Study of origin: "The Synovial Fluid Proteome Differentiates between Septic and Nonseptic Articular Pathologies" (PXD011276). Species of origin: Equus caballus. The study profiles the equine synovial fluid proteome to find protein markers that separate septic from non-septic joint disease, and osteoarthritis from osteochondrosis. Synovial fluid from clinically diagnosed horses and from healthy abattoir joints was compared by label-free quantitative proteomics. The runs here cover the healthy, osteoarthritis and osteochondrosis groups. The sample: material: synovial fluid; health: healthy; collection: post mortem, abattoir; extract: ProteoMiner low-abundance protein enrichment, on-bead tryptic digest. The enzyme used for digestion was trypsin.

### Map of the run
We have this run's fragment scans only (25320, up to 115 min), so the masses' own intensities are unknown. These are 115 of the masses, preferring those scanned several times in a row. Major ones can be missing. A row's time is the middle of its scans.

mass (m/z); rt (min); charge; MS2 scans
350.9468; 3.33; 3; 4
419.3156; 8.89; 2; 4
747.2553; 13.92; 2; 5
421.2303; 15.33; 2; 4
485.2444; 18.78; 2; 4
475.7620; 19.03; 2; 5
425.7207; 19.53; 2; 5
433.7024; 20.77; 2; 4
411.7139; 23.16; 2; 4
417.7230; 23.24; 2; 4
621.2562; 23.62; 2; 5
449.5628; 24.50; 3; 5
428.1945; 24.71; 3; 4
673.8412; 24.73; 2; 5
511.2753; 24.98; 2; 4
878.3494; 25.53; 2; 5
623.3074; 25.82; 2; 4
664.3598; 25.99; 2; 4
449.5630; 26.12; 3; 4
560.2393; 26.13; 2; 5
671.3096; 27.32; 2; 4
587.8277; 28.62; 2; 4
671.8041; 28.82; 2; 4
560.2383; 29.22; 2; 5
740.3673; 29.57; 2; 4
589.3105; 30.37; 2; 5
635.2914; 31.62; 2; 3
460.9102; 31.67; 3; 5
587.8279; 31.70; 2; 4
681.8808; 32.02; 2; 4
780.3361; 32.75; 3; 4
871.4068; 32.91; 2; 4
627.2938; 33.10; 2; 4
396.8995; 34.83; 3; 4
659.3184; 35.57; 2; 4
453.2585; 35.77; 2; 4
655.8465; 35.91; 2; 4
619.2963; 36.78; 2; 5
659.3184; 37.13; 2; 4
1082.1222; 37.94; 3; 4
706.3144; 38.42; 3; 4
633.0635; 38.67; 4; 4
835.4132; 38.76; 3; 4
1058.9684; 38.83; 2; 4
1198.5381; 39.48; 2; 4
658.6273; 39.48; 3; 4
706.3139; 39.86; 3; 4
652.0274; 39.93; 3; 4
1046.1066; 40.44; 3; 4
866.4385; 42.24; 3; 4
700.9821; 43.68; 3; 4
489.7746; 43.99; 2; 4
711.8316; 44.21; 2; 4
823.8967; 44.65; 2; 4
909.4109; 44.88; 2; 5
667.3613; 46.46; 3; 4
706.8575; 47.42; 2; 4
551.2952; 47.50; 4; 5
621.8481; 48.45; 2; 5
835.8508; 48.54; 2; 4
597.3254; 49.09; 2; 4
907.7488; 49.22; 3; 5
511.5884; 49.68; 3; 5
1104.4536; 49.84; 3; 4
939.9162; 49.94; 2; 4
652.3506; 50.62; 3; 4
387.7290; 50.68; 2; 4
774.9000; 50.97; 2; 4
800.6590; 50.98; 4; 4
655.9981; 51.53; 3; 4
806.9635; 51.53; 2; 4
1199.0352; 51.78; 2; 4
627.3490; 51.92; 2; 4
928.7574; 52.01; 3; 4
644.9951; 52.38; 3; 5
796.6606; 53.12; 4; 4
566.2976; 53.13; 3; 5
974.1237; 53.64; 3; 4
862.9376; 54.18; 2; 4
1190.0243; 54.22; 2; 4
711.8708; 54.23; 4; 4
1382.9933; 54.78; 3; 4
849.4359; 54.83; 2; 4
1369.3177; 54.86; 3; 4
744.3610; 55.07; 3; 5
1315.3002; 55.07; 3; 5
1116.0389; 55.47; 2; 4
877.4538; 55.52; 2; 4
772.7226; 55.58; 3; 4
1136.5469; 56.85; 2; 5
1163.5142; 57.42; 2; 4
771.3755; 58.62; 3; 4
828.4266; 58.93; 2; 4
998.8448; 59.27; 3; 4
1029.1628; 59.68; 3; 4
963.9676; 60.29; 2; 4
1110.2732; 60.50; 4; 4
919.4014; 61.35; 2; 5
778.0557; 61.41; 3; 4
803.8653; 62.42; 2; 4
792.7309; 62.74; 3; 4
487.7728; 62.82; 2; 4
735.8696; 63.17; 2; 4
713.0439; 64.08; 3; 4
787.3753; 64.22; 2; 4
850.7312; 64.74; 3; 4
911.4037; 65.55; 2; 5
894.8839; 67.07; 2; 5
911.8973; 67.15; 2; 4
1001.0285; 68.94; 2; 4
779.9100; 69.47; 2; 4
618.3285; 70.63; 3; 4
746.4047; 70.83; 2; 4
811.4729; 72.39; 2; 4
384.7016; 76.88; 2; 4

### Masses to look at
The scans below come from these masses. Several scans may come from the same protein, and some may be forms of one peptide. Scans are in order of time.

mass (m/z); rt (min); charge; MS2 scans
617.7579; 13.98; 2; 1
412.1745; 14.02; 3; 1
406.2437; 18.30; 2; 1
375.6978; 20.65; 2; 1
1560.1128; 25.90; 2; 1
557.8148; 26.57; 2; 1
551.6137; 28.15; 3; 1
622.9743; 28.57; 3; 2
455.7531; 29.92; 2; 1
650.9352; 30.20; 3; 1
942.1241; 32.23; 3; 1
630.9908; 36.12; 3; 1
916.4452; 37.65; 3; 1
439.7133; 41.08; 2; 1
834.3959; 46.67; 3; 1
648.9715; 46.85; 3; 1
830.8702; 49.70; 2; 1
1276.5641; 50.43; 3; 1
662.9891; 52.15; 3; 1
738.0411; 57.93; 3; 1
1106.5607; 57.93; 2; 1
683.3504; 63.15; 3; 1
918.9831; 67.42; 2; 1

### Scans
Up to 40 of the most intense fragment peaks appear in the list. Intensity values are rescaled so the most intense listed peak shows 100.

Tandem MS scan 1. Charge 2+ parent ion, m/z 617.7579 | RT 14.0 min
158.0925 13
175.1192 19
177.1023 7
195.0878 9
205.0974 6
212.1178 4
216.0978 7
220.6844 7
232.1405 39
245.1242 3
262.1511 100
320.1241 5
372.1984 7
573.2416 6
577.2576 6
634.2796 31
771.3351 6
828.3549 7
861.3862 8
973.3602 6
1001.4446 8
Fragment ions: {"y1": 175.1192, "y2": 262.1511, "y5": 577.2576, "y6": 634.2796, "y7": 771.3351, "y8": 828.3549, "b2": 205.0974, "b3": 320.1241, "b10": 973.3602, "y1-NH3": 158.0925, "y2-NH3": 245.1242, "a2": 177.1023, "internal GH": 195.0878}
Candidates, best first:
#1 FGDSGHGAEDSR, very strong

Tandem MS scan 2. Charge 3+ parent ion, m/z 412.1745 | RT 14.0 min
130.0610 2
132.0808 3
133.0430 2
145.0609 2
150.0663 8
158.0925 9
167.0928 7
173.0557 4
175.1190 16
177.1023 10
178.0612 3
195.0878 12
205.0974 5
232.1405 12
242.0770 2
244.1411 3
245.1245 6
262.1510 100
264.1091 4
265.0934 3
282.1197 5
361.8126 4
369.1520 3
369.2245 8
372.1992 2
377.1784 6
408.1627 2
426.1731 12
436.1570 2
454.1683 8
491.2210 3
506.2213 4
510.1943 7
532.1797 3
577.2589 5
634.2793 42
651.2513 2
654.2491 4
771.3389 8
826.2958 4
Same neutral mass as scan 1, in a different charge state and at about the same time. Shared peaks include that scan's b2, y1, y2, y5, y6 and y7.
Fragment ions: {"y1": 175.1190, "y2": 262.1510, "y3": 377.1784, "y4": 506.2213, "y5": 577.2589, "y6": 634.2793, "y7": 771.3389, "b2": 205.0974, "y1-NH3": 158.0925, "y2-H2O": 244.1411, "y2-NH3": 245.1245, "a2": 177.1023, "internal SG": 145.0609, "internal GH-CO": 167.0928, "internal GD": 173.0557, "internal GH": 195.0878, "internal SGH-H2O": 264.1091, "internal SGH": 282.1197}
Candidates, best first:
#1 FGDSGHGAEDSR, very strong

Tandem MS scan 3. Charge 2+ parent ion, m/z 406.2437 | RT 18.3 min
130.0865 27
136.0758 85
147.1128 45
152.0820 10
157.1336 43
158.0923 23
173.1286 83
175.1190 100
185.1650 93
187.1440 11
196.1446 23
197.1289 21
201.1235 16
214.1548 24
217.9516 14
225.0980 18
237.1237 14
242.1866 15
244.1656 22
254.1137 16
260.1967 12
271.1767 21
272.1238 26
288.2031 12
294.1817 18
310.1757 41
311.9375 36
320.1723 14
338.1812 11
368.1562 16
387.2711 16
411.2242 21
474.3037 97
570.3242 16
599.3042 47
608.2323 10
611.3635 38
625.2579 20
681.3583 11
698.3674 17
Fragment ions: {"y1": 175.1190, "y2": 288.2031, "y3": 387.2711, "y4": 474.3037, "y5": 611.3635, "b2": 201.1235, "b3": 338.1812, "y1-NH3": 158.0923, "y2-NH3": 271.1767, "b3-H2O": 320.1723, "a2": 173.1286}
Candidates, best first:
#1 SLHSVIR, very strong

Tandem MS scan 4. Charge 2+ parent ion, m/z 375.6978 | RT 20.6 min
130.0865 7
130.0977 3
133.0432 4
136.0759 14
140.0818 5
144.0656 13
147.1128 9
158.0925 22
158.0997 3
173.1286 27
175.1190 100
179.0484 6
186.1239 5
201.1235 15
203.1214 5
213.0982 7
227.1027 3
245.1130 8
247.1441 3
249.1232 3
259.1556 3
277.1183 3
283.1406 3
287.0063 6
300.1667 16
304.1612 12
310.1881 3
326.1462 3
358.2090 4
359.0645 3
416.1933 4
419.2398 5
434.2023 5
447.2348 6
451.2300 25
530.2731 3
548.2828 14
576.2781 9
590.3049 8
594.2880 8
Fragment ions: {"y1": 175.1190, "y2": 304.1612, "y3": 451.2300, "y5^2": 283.1406, "b2": 186.1239, "b4": 300.1667, "b5": 447.2348, "b6": 576.2781, "y1-NH3": 158.0925, "y3-NH3": 434.2023, "a5": 419.2398, "a6": 548.2828, "internal FE-CO": 249.1232, "internal FE": 277.1183}
Candidates, best first:
#1 KGGGFER, strong

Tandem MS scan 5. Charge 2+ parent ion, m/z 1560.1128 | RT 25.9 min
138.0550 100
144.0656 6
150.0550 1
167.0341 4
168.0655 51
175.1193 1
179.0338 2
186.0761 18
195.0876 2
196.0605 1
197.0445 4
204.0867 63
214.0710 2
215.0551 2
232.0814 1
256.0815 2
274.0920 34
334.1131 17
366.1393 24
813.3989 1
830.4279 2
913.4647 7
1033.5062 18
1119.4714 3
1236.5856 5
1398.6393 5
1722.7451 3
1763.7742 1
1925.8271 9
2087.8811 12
Fragment ions: no assignments
Candidates, best first: no confident match

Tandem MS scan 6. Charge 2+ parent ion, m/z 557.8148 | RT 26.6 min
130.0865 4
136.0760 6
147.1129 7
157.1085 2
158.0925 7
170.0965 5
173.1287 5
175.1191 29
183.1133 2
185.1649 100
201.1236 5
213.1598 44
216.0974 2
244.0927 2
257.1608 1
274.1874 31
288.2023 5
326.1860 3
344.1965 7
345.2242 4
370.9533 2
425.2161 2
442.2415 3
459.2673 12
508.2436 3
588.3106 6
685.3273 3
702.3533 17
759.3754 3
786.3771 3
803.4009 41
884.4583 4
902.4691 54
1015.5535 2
Fragment ions: {"y1": 175.1191, "y2": 288.2023, "y3": 345.2242, "y4": 459.2673, "y5": 588.3106, "y6": 702.3533, "y7": 803.4009, "y8": 902.4691, "y9": 1015.5535, "b2": 213.1598, "y1-H2O": 157.1085, "y1-NH3": 158.0925, "y4-NH3": 442.2415, "y6-NH3": 685.3273, "y7-NH3": 786.3771, "y8-H2O": 884.4583, "a2": 185.1649, "internal VT-CO": 173.1287, "internal VT-H2O": 183.1133, "internal VT": 201.1236, "internal TN": 216.0974, "internal NE": 244.0927}
Candidates, best first:
#1 VIVTNENGLR, very strong

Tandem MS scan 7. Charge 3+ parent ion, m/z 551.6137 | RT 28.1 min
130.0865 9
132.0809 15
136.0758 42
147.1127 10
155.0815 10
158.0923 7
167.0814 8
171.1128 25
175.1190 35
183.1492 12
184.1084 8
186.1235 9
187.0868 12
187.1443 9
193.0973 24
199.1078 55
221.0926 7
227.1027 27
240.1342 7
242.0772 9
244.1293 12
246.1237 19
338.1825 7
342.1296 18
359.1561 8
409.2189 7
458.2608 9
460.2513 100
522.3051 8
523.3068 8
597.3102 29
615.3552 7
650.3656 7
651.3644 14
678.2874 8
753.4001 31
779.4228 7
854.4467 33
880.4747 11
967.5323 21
Fragment ions: {"y1": 175.1190, "y4": 460.2513, "y5": 597.3102, "y7": 753.4001, "y8": 854.4467, "y9": 967.5323, "b2": 199.1078, "y1-NH3": 158.0923, "a2": 171.1128, "internal PE": 227.1027, "internal SGV": 244.1293, "internal PED": 342.1296, "internal DSGV": 359.1561}
Candidates, best first:
#1 TPEDSGVLTGVHPSTR, strong

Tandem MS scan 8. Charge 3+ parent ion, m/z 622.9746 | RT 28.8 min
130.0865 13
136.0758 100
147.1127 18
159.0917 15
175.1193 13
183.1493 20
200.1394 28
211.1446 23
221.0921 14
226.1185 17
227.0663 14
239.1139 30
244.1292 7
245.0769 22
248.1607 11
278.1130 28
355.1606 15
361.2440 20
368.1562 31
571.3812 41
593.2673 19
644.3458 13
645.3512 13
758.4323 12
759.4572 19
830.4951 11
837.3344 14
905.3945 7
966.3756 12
Fragment ions: no assignments
Candidates, best first: no reliable match

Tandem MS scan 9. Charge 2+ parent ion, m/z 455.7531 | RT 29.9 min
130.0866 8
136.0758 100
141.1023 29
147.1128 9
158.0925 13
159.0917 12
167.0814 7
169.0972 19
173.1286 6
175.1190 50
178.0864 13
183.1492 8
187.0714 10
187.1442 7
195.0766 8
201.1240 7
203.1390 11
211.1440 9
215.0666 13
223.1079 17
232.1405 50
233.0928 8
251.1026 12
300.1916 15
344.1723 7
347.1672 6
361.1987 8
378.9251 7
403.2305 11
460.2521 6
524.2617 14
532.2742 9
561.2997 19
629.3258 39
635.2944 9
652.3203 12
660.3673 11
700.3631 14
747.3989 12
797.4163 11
Fragment ions: {"y1": 175.1190, "y3": 403.2305, "y4": 532.2742, "y5": 629.3258, "y6": 700.3631, "y7": 797.4163, "b2": 211.1440, "y1-NH3": 158.0925, "a2": 183.1492}
Candidates, best first:
#1 IPAPELDR, very strong
Probably co-isolated: YSVTLDGR (2+), giving y2 232.1405, b2 251.1026, y3 347.1672, y4 460.2521, y5 561.2997, y6 660.3673, y7 747.3989

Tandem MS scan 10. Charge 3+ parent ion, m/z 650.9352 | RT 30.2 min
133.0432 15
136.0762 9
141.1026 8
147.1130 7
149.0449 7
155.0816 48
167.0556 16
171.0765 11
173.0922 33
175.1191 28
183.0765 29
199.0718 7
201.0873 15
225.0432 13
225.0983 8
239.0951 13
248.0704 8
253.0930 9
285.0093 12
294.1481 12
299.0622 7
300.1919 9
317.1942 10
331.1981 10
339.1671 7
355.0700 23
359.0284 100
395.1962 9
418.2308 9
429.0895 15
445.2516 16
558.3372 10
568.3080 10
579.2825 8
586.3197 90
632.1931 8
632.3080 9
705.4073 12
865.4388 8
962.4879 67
Fragment ions: {"y1": 175.1191, "y3": 317.1942, "y4": 445.2516, "y5": 558.3372, "y6": 705.4073, "y7": 865.4388, "y8": 962.4879, "b2": 201.0873, "b2-H2O": 183.0765, "a2": 173.0922, "Imm-C(cam)": 133.0432}
Candidates, best first:
#1 EAESC(cam)C(cam)DHPC(cam)FLQAAR, very strong

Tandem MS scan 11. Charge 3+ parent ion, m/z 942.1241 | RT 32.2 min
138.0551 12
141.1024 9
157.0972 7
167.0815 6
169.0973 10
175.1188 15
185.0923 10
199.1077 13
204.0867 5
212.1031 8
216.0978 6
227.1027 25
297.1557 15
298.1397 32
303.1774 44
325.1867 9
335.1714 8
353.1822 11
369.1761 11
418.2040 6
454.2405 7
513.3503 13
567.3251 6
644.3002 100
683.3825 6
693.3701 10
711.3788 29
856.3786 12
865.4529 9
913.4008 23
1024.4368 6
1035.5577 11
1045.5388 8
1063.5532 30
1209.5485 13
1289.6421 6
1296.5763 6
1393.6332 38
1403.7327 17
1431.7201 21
Fragment ions: {"y1": 175.1188, "y3": 303.1774, "y4": 418.2040, "y6": 644.3002, "y8": 856.3786, "y9": 913.4008, "y12": 1209.5485, "y13": 1296.5763, "y14": 1393.6332, "b4": 454.2405, "b5": 567.3251, "b7": 711.3788, "b9": 865.4529, "b11": 1063.5532, "b13": 1289.6421, "b15": 1431.7201, "y10-NH3": 1024.4368, "b7-H2O": 693.3701, "b11-H2O": 1045.5388, "a7": 683.3825, "a11": 1035.5577, "a15": 1403.7327, "internal PA-CO": 141.1024, "internal SP-CO": 157.0972, "internal SP-H2O": 167.0815, "internal PA": 169.0973, "internal SP": 185.0923, "internal PT": 199.1077, "internal PE": 227.1027, "internal PAQ": 297.1557, "internal PAE": 298.1397, "internal PGPT": 353.1822, "internal PEAA": 369.1761}
Candidates, best first:
#1 RPAELGSPGPTPEAAPSPAQGPDPEDGAR, very strong

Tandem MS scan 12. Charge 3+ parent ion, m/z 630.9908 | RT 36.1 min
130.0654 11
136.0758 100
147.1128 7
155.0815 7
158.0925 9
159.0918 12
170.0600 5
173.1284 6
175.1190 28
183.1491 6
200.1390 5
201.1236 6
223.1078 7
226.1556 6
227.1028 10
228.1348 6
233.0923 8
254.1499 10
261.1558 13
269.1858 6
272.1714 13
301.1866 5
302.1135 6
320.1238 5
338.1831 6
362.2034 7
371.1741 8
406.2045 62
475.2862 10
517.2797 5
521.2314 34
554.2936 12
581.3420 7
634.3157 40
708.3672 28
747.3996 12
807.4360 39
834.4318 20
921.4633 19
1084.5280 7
Fragment ions: {"y1": 175.1190, "y4": 406.2045, "y5": 521.2314, "y6": 634.3157, "y7": 747.3996, "y8": 834.4318, "y9": 921.4633, "y10": 1084.5280, "b6": 554.2936, "b8": 708.3672, "b9": 807.4360, "y1-NH3": 158.0925, "internal PG": 155.0815, "internal SL-CO": 173.1284, "internal AK": 200.1390, "internal SL": 201.1236, "internal KP": 226.1556, "internal PE": 227.1028, "internal PGV": 254.1499, "Imm-Y": 136.0758}
Candidates, best first:
#1 AGAKPEPGVYSSLLDSGSR, very strong

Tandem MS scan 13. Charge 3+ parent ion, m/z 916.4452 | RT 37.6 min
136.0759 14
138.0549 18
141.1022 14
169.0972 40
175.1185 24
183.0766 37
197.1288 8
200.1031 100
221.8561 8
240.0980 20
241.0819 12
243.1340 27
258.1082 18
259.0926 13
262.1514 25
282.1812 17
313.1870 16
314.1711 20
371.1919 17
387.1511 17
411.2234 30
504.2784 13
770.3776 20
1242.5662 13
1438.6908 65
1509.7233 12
Fragment ions: {"y1": 175.1185, "y2": 262.1514, "y4": 504.2784, "y6": 770.3776, "y10": 1242.5662, "y12": 1438.6908, "y13": 1509.7233, "b2": 200.1031, "b3": 313.1870, "b2-NH3": 183.0766, "internal PA-CO": 141.1022, "internal PA": 169.0972, "internal PV": 197.1288, "internal EQ-H2O": 240.0980, "internal EE-H2O": 241.0819, "internal LE": 243.1340, "internal EQ": 258.1082, "internal EE": 259.0926, "internal PAL": 282.1812, "internal ALE": 314.1711, "internal QLE": 371.1919, "internal EQE": 387.1511, "internal EPAL": 411.2234}
Candidates, best first:
#1 AQLEQEEPALEAPVESQQHEIESR, strong

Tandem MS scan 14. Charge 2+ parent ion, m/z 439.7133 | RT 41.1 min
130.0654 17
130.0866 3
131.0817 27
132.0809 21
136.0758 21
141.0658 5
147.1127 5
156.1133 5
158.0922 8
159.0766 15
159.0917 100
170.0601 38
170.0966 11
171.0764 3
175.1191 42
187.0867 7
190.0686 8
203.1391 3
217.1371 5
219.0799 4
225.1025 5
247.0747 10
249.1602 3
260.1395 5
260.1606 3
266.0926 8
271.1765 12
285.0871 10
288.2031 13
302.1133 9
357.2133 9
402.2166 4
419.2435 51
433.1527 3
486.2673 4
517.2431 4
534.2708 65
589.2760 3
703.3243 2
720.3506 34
Fragment ions: {"y1": 175.1191, "y2": 288.2031, "y3": 419.2435, "y4": 534.2708, "y5": 720.3506, "b2": 159.0766, "y1-NH3": 158.0922, "y2-NH3": 271.1765, "y3-NH3": 402.2166, "y4-NH3": 517.2431, "y5-NH3": 703.3243, "b2-H2O": 141.0658, "a2": 131.0817, "internal DM-CO": 219.0799, "internal DM": 247.0747, "internal WD": 302.1133, "internal WDM": 433.1527, "Imm-W": 159.0917}
Candidates, best first:
#1 GTWDMIR, weak
#2 GTWDMLR, weak
Mass alone cannot separate the I and L versions.

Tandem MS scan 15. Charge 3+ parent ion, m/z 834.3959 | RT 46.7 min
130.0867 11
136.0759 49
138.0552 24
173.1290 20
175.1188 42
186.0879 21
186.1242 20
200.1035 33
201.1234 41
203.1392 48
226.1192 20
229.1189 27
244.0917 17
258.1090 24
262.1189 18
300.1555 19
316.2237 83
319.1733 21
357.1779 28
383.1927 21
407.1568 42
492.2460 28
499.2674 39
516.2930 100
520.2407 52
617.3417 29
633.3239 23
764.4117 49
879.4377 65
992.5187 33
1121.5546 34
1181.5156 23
Fragment ions: {"y1": 175.1188, "y4": 516.2930, "y5": 617.3417, "y6": 764.4117, "y7": 879.4377, "y8": 992.5187, "y9": 1121.5546, "b2": 201.1234, "b11": 1181.5156, "y4-NH3": 499.2674, "a2": 173.1290, "internal GQ": 186.0879, "internal QA": 200.1035, "internal ID": 229.1189, "internal QE": 258.1090, "Imm-Y": 136.0759}
Candidates, best first:
#1 VTYHPDGPEGQAQEIDFTPPFR, strong

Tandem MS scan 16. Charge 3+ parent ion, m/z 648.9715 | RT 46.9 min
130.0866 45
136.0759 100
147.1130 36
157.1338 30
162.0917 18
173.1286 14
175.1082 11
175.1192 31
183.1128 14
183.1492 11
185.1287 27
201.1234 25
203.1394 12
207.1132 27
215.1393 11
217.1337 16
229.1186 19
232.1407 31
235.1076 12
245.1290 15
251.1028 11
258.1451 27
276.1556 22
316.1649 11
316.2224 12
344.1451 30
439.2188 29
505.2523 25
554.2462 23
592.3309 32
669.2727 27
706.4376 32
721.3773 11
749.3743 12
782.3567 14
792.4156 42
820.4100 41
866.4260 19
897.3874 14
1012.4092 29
Fragment ions: {"y1": 147.1130, "y2": 276.1556, "y3": 439.2188, "y4": 554.2462, "y5": 669.2727, "y6": 782.3567, "y7": 897.3874, "y8": 1012.4092, "b2": 235.1076, "b4": 505.2523, "b6": 749.3743, "b7": 820.4100, "y1-NH3": 130.0866, "y2-H2O": 258.1451, "a2": 207.1132, "a6": 721.3773, "a7": 792.4156, "internal AL-CO": 157.1338, "internal AL": 185.1287, "internal LD-CO": 201.1234, "internal PF-CO": 217.1337, "internal LD": 229.1186, "internal PF": 245.1290, "internal PFA": 316.1649, "internal LDD": 344.1451, "Imm-Y": 136.0759}
Candidates, best first:
#1 FSNRPFALDDLDDYEK, very strong

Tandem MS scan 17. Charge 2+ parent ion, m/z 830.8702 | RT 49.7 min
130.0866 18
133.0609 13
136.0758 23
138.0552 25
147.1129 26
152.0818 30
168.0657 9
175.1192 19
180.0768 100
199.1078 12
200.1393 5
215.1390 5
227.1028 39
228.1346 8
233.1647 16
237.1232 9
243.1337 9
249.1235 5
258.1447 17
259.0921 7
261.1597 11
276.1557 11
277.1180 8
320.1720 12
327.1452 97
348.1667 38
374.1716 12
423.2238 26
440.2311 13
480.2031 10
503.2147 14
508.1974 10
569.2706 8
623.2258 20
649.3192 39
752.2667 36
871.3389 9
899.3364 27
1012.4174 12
Fragment ions: {"y1": 147.1129, "y2": 276.1557, "y3": 423.2238, "y5": 649.3192, "b3": 348.1667, "b4": 508.1974, "b5": 623.2258, "b6": 752.2667, "b7": 899.3364, "b8": 1012.4174, "y1-NH3": 130.0866, "y2-H2O": 258.1447, "a3": 320.1720, "a4": 480.2031, "a7": 871.3389, "internal PEF": 374.1716, "internal PEFE": 503.2147}
Candidates, best first:
#1 (pyro)-QVHC(cam)DEFIPEFEK, very strong

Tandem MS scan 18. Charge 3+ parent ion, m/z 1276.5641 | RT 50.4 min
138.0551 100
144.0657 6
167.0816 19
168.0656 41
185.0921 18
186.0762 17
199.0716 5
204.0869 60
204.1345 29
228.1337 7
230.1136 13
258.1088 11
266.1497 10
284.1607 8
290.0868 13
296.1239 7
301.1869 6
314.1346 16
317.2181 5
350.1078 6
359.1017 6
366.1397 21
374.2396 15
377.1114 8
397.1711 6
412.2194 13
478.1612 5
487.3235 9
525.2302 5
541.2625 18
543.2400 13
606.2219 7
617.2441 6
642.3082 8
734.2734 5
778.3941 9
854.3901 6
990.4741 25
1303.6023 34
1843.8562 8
Fragment ions: {"y2": 204.1345, "y3": 317.2181, "y4": 374.2396, "y5": 487.3235, "y7": 778.3941, "y9": 990.4741, "y12": 1303.6023, "y17": 1843.8562, "b3": 377.1114, "b4": 478.1612, "b5": 606.2219, "b6": 734.2734, "b3-H2O": 359.1017, "internal GIG": 228.1337, "internal VPS-H2O": 266.1497, "internal VPS": 284.1607, "internal PTD-H2O": 296.1239, "internal PTD": 314.1346, "internal QVPS": 412.2194, "internal PSVQE": 541.2625, "internal PTDTQ": 543.2400, "internal PDC(cam)ML": 617.2441, "internal PTDTQV": 642.3082}
Candidates, best first:
#1 C(cam)SETQQSFSNSSPTDTQVPSVQEPSEPDC(cam)MLGIGK, strong

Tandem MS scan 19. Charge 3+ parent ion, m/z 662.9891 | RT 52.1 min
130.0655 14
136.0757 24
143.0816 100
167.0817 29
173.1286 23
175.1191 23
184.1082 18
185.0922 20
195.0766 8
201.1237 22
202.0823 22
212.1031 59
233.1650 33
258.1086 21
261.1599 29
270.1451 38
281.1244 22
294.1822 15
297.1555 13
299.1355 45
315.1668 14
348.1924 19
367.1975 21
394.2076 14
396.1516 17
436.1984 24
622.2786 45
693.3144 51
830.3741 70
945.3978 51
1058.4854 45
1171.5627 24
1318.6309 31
Fragment ions: {"y1": 175.1191, "y3": 436.1984, "y4": 622.2786, "y5": 693.3144, "y6": 830.3741, "y7": 945.3978, "y8": 1058.4854, "y9": 1171.5627, "y10": 1318.6309, "b2": 143.0816, "b3": 258.1086, "internal SI-CO": 173.1286, "internal PN-CO": 184.1082, "internal SI": 201.1237, "internal NS": 202.0823, "internal PN": 212.1031, "internal IF-CO": 233.1650, "internal IF": 261.1599, "internal PNS-H2O": 281.1244, "internal NSI-H2O": 297.1555, "internal PNS": 299.1355, "internal NSI": 315.1668, "internal SIF": 348.1924}
Candidates, best first:
#1 AADPNSIFLIDHAWTC(cam)R, very strong

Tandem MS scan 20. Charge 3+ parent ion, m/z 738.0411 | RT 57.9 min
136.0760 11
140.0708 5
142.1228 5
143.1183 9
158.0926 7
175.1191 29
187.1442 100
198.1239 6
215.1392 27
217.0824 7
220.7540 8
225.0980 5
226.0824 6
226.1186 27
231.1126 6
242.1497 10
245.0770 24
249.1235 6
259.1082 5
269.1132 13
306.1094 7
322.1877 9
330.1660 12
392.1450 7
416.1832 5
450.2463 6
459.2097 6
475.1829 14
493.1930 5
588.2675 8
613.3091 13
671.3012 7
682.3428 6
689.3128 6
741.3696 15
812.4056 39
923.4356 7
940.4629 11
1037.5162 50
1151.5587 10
Fragment ions: {"y1": 175.1191, "y2": 322.1877, "y3": 450.2463, "y4": 613.3091, "y5": 741.3696, "y6": 812.4056, "y7": 940.4629, "y8": 1037.5162, "y9": 1151.5587, "b2": 215.1392, "b3": 330.1660, "b4": 459.2097, "y1-NH3": 158.0926, "y7-NH3": 923.4356, "b5-H2O": 588.2675, "b6-H2O": 689.3128, "a2": 187.1442, "internal PQ-CO": 198.1239, "internal DE-CO": 217.0824, "internal PQ": 226.1186, "internal FT-H2O": 231.1126, "internal LQ": 242.1497, "internal DE": 245.0770, "internal FT": 249.1235, "internal DEF": 392.1450, "internal DEFT": 493.1930, "Imm-Y": 136.0760}
Candidates, best first:
#1 TLDEFTILQNPQAQYQFR, very strong

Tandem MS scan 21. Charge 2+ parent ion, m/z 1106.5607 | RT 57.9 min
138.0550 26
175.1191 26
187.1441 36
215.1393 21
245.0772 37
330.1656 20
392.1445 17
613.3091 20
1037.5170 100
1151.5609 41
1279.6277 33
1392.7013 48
The same neutral mass as scan 20, in a different charge state and at about the same time. The peaks in common include scan 20's b2, b3, y1, y4, y8 and y9.
Fragment ions: {"y1": 175.1191, "y4": 613.3091, "y8": 1037.5170, "y9": 1151.5609, "y10": 1279.6277, "y11": 1392.7013, "b2": 215.1393, "b3": 330.1656, "a2": 187.1441, "internal DE": 245.0772, "internal DEF": 392.1445}
Candidates, best first:
#1 TLDEFTILQNPQAQYQFR, strong

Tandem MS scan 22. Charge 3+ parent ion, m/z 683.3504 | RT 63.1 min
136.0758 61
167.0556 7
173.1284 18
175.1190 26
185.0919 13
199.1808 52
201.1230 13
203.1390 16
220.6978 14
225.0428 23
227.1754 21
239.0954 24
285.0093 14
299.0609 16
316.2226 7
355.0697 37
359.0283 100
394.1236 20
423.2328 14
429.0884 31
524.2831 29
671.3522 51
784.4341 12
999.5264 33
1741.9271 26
Fragment ions: {"y1": 175.1190, "y3": 423.2328, "y4": 524.2831, "y5": 671.3522, "y6": 784.4341, "y9": 999.5264, "b2": 227.1754, "a2": 199.1808, "internal VT-CO": 173.1284, "internal VT": 201.1230, "internal DDY": 394.1236, "Imm-Y": 136.0758}
Candidates, best first:
#1 ILDDYVTTQGASLFTFTR, strong

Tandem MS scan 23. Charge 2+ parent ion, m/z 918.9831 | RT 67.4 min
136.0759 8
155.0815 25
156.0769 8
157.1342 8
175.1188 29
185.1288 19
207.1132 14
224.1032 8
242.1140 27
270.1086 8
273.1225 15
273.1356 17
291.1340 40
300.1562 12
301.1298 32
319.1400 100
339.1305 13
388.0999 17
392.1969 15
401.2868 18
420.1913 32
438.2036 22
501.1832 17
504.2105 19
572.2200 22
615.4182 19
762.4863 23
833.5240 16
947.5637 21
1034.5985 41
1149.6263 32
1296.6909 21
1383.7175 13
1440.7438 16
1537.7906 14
Fragment ions: {"y1": 175.1188, "y3": 401.2868, "y5": 615.4182, "y6": 762.4863, "y7": 833.5240, "y8": 947.5637, "y9": 1034.5985, "y10": 1149.6263, "y11": 1296.6909, "y12": 1383.7175, "y13": 1440.7438, "y14": 1537.7906, "b2": 185.1288, "b3": 300.1562, "a2": 157.1342, "internal PGS-H2O": 224.1032, "internal PGS": 242.1140, "internal DPG": 270.1086, "internal PGSFD": 504.2105}
Candidates, best first:
#1 LADPGSFDSNAFTLLLR, very strong

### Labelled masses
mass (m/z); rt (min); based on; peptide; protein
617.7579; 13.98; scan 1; FGDSGHGAEDSR; a variant or close relative of SAA1
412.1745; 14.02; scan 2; FGDSGHGAEDSR; a variant or close relative of SAA1
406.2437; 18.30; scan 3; SLHSVIR; TTLL12
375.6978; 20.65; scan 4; KGGGFER; MAN2C1
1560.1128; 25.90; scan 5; unknown; -
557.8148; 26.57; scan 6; VIVTNENGLR; TTLL12
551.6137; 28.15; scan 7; TPEDSGVLTGVHPSTR; OAS3
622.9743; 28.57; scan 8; unknown; -
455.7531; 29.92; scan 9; IPAPELDR; OAS3
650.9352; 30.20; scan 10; EAESC(cam)C(cam)DHPC(cam)FLQAAR; OAS3
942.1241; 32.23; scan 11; RPAELGSPGPTPEAAPSPAQGPDPEDGAR; TTLL12
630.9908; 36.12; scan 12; AGAKPEPGVYSSLLDSGSR; OAS3
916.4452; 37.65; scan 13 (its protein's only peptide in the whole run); AQLEQEEPALEAPVESQQHEIESR; STAT2 (rests on one peptide)
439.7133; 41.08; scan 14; GTWDMIR (I or L uncertain); SAA1
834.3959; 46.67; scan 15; VTYHPDGPEGQAQEIDFTPPFR; KARS1
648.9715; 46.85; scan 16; FSNRPFALDDLDDYEK; TTLL12
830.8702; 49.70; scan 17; (pyro)-QVHC(cam)DEFIPEFEK; TTLL12
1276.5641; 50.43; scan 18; C(cam)SETQQSFSNSSPTDTQVPSVQEPSEPDC(cam)MLGIGK; PLG
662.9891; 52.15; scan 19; AADPNSIFLIDHAWTC(cam)R; TTLL12
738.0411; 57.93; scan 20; TLDEFTILQNPQAQYQFR; C1R
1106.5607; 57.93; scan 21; TLDEFTILQNPQAQYQFR; C1R
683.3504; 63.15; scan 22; ILDDYVTTQGASLFTFTR; PLG
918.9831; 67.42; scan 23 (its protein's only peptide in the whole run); LADPGSFDSNAFTLLLR; COMMD3 (rests on one peptide)

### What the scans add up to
- Scans 1, 2 and 14: 2 peptides of Serum amyloid A protein (SAA1, P19857) or of its close relatives.
- Scans 3, 6, 11, 16, 17 and 19: 6 peptides of Tubulin tyrosine ligase like 12 (TTLL12, F6WRP1). These scans cover residues 10-38, 115-141, 448-454, 509-524 and 539-551 of its 658 residues.
- Scans 7, 9, 10 and 12: 4 peptides of 2'-5'-oligoadenylate synthase 3 (OAS3, A0A3Q2HTX9). These scans cover residues 321-336, 367-382, 413-420 and 559-577 of its 1089 residues.
- Scans 18 and 22: 2 peptides of Plasminogen (PLG, A0A9L0SQ87). These scans cover residues 88-105 and 521-555 of its 878 residues.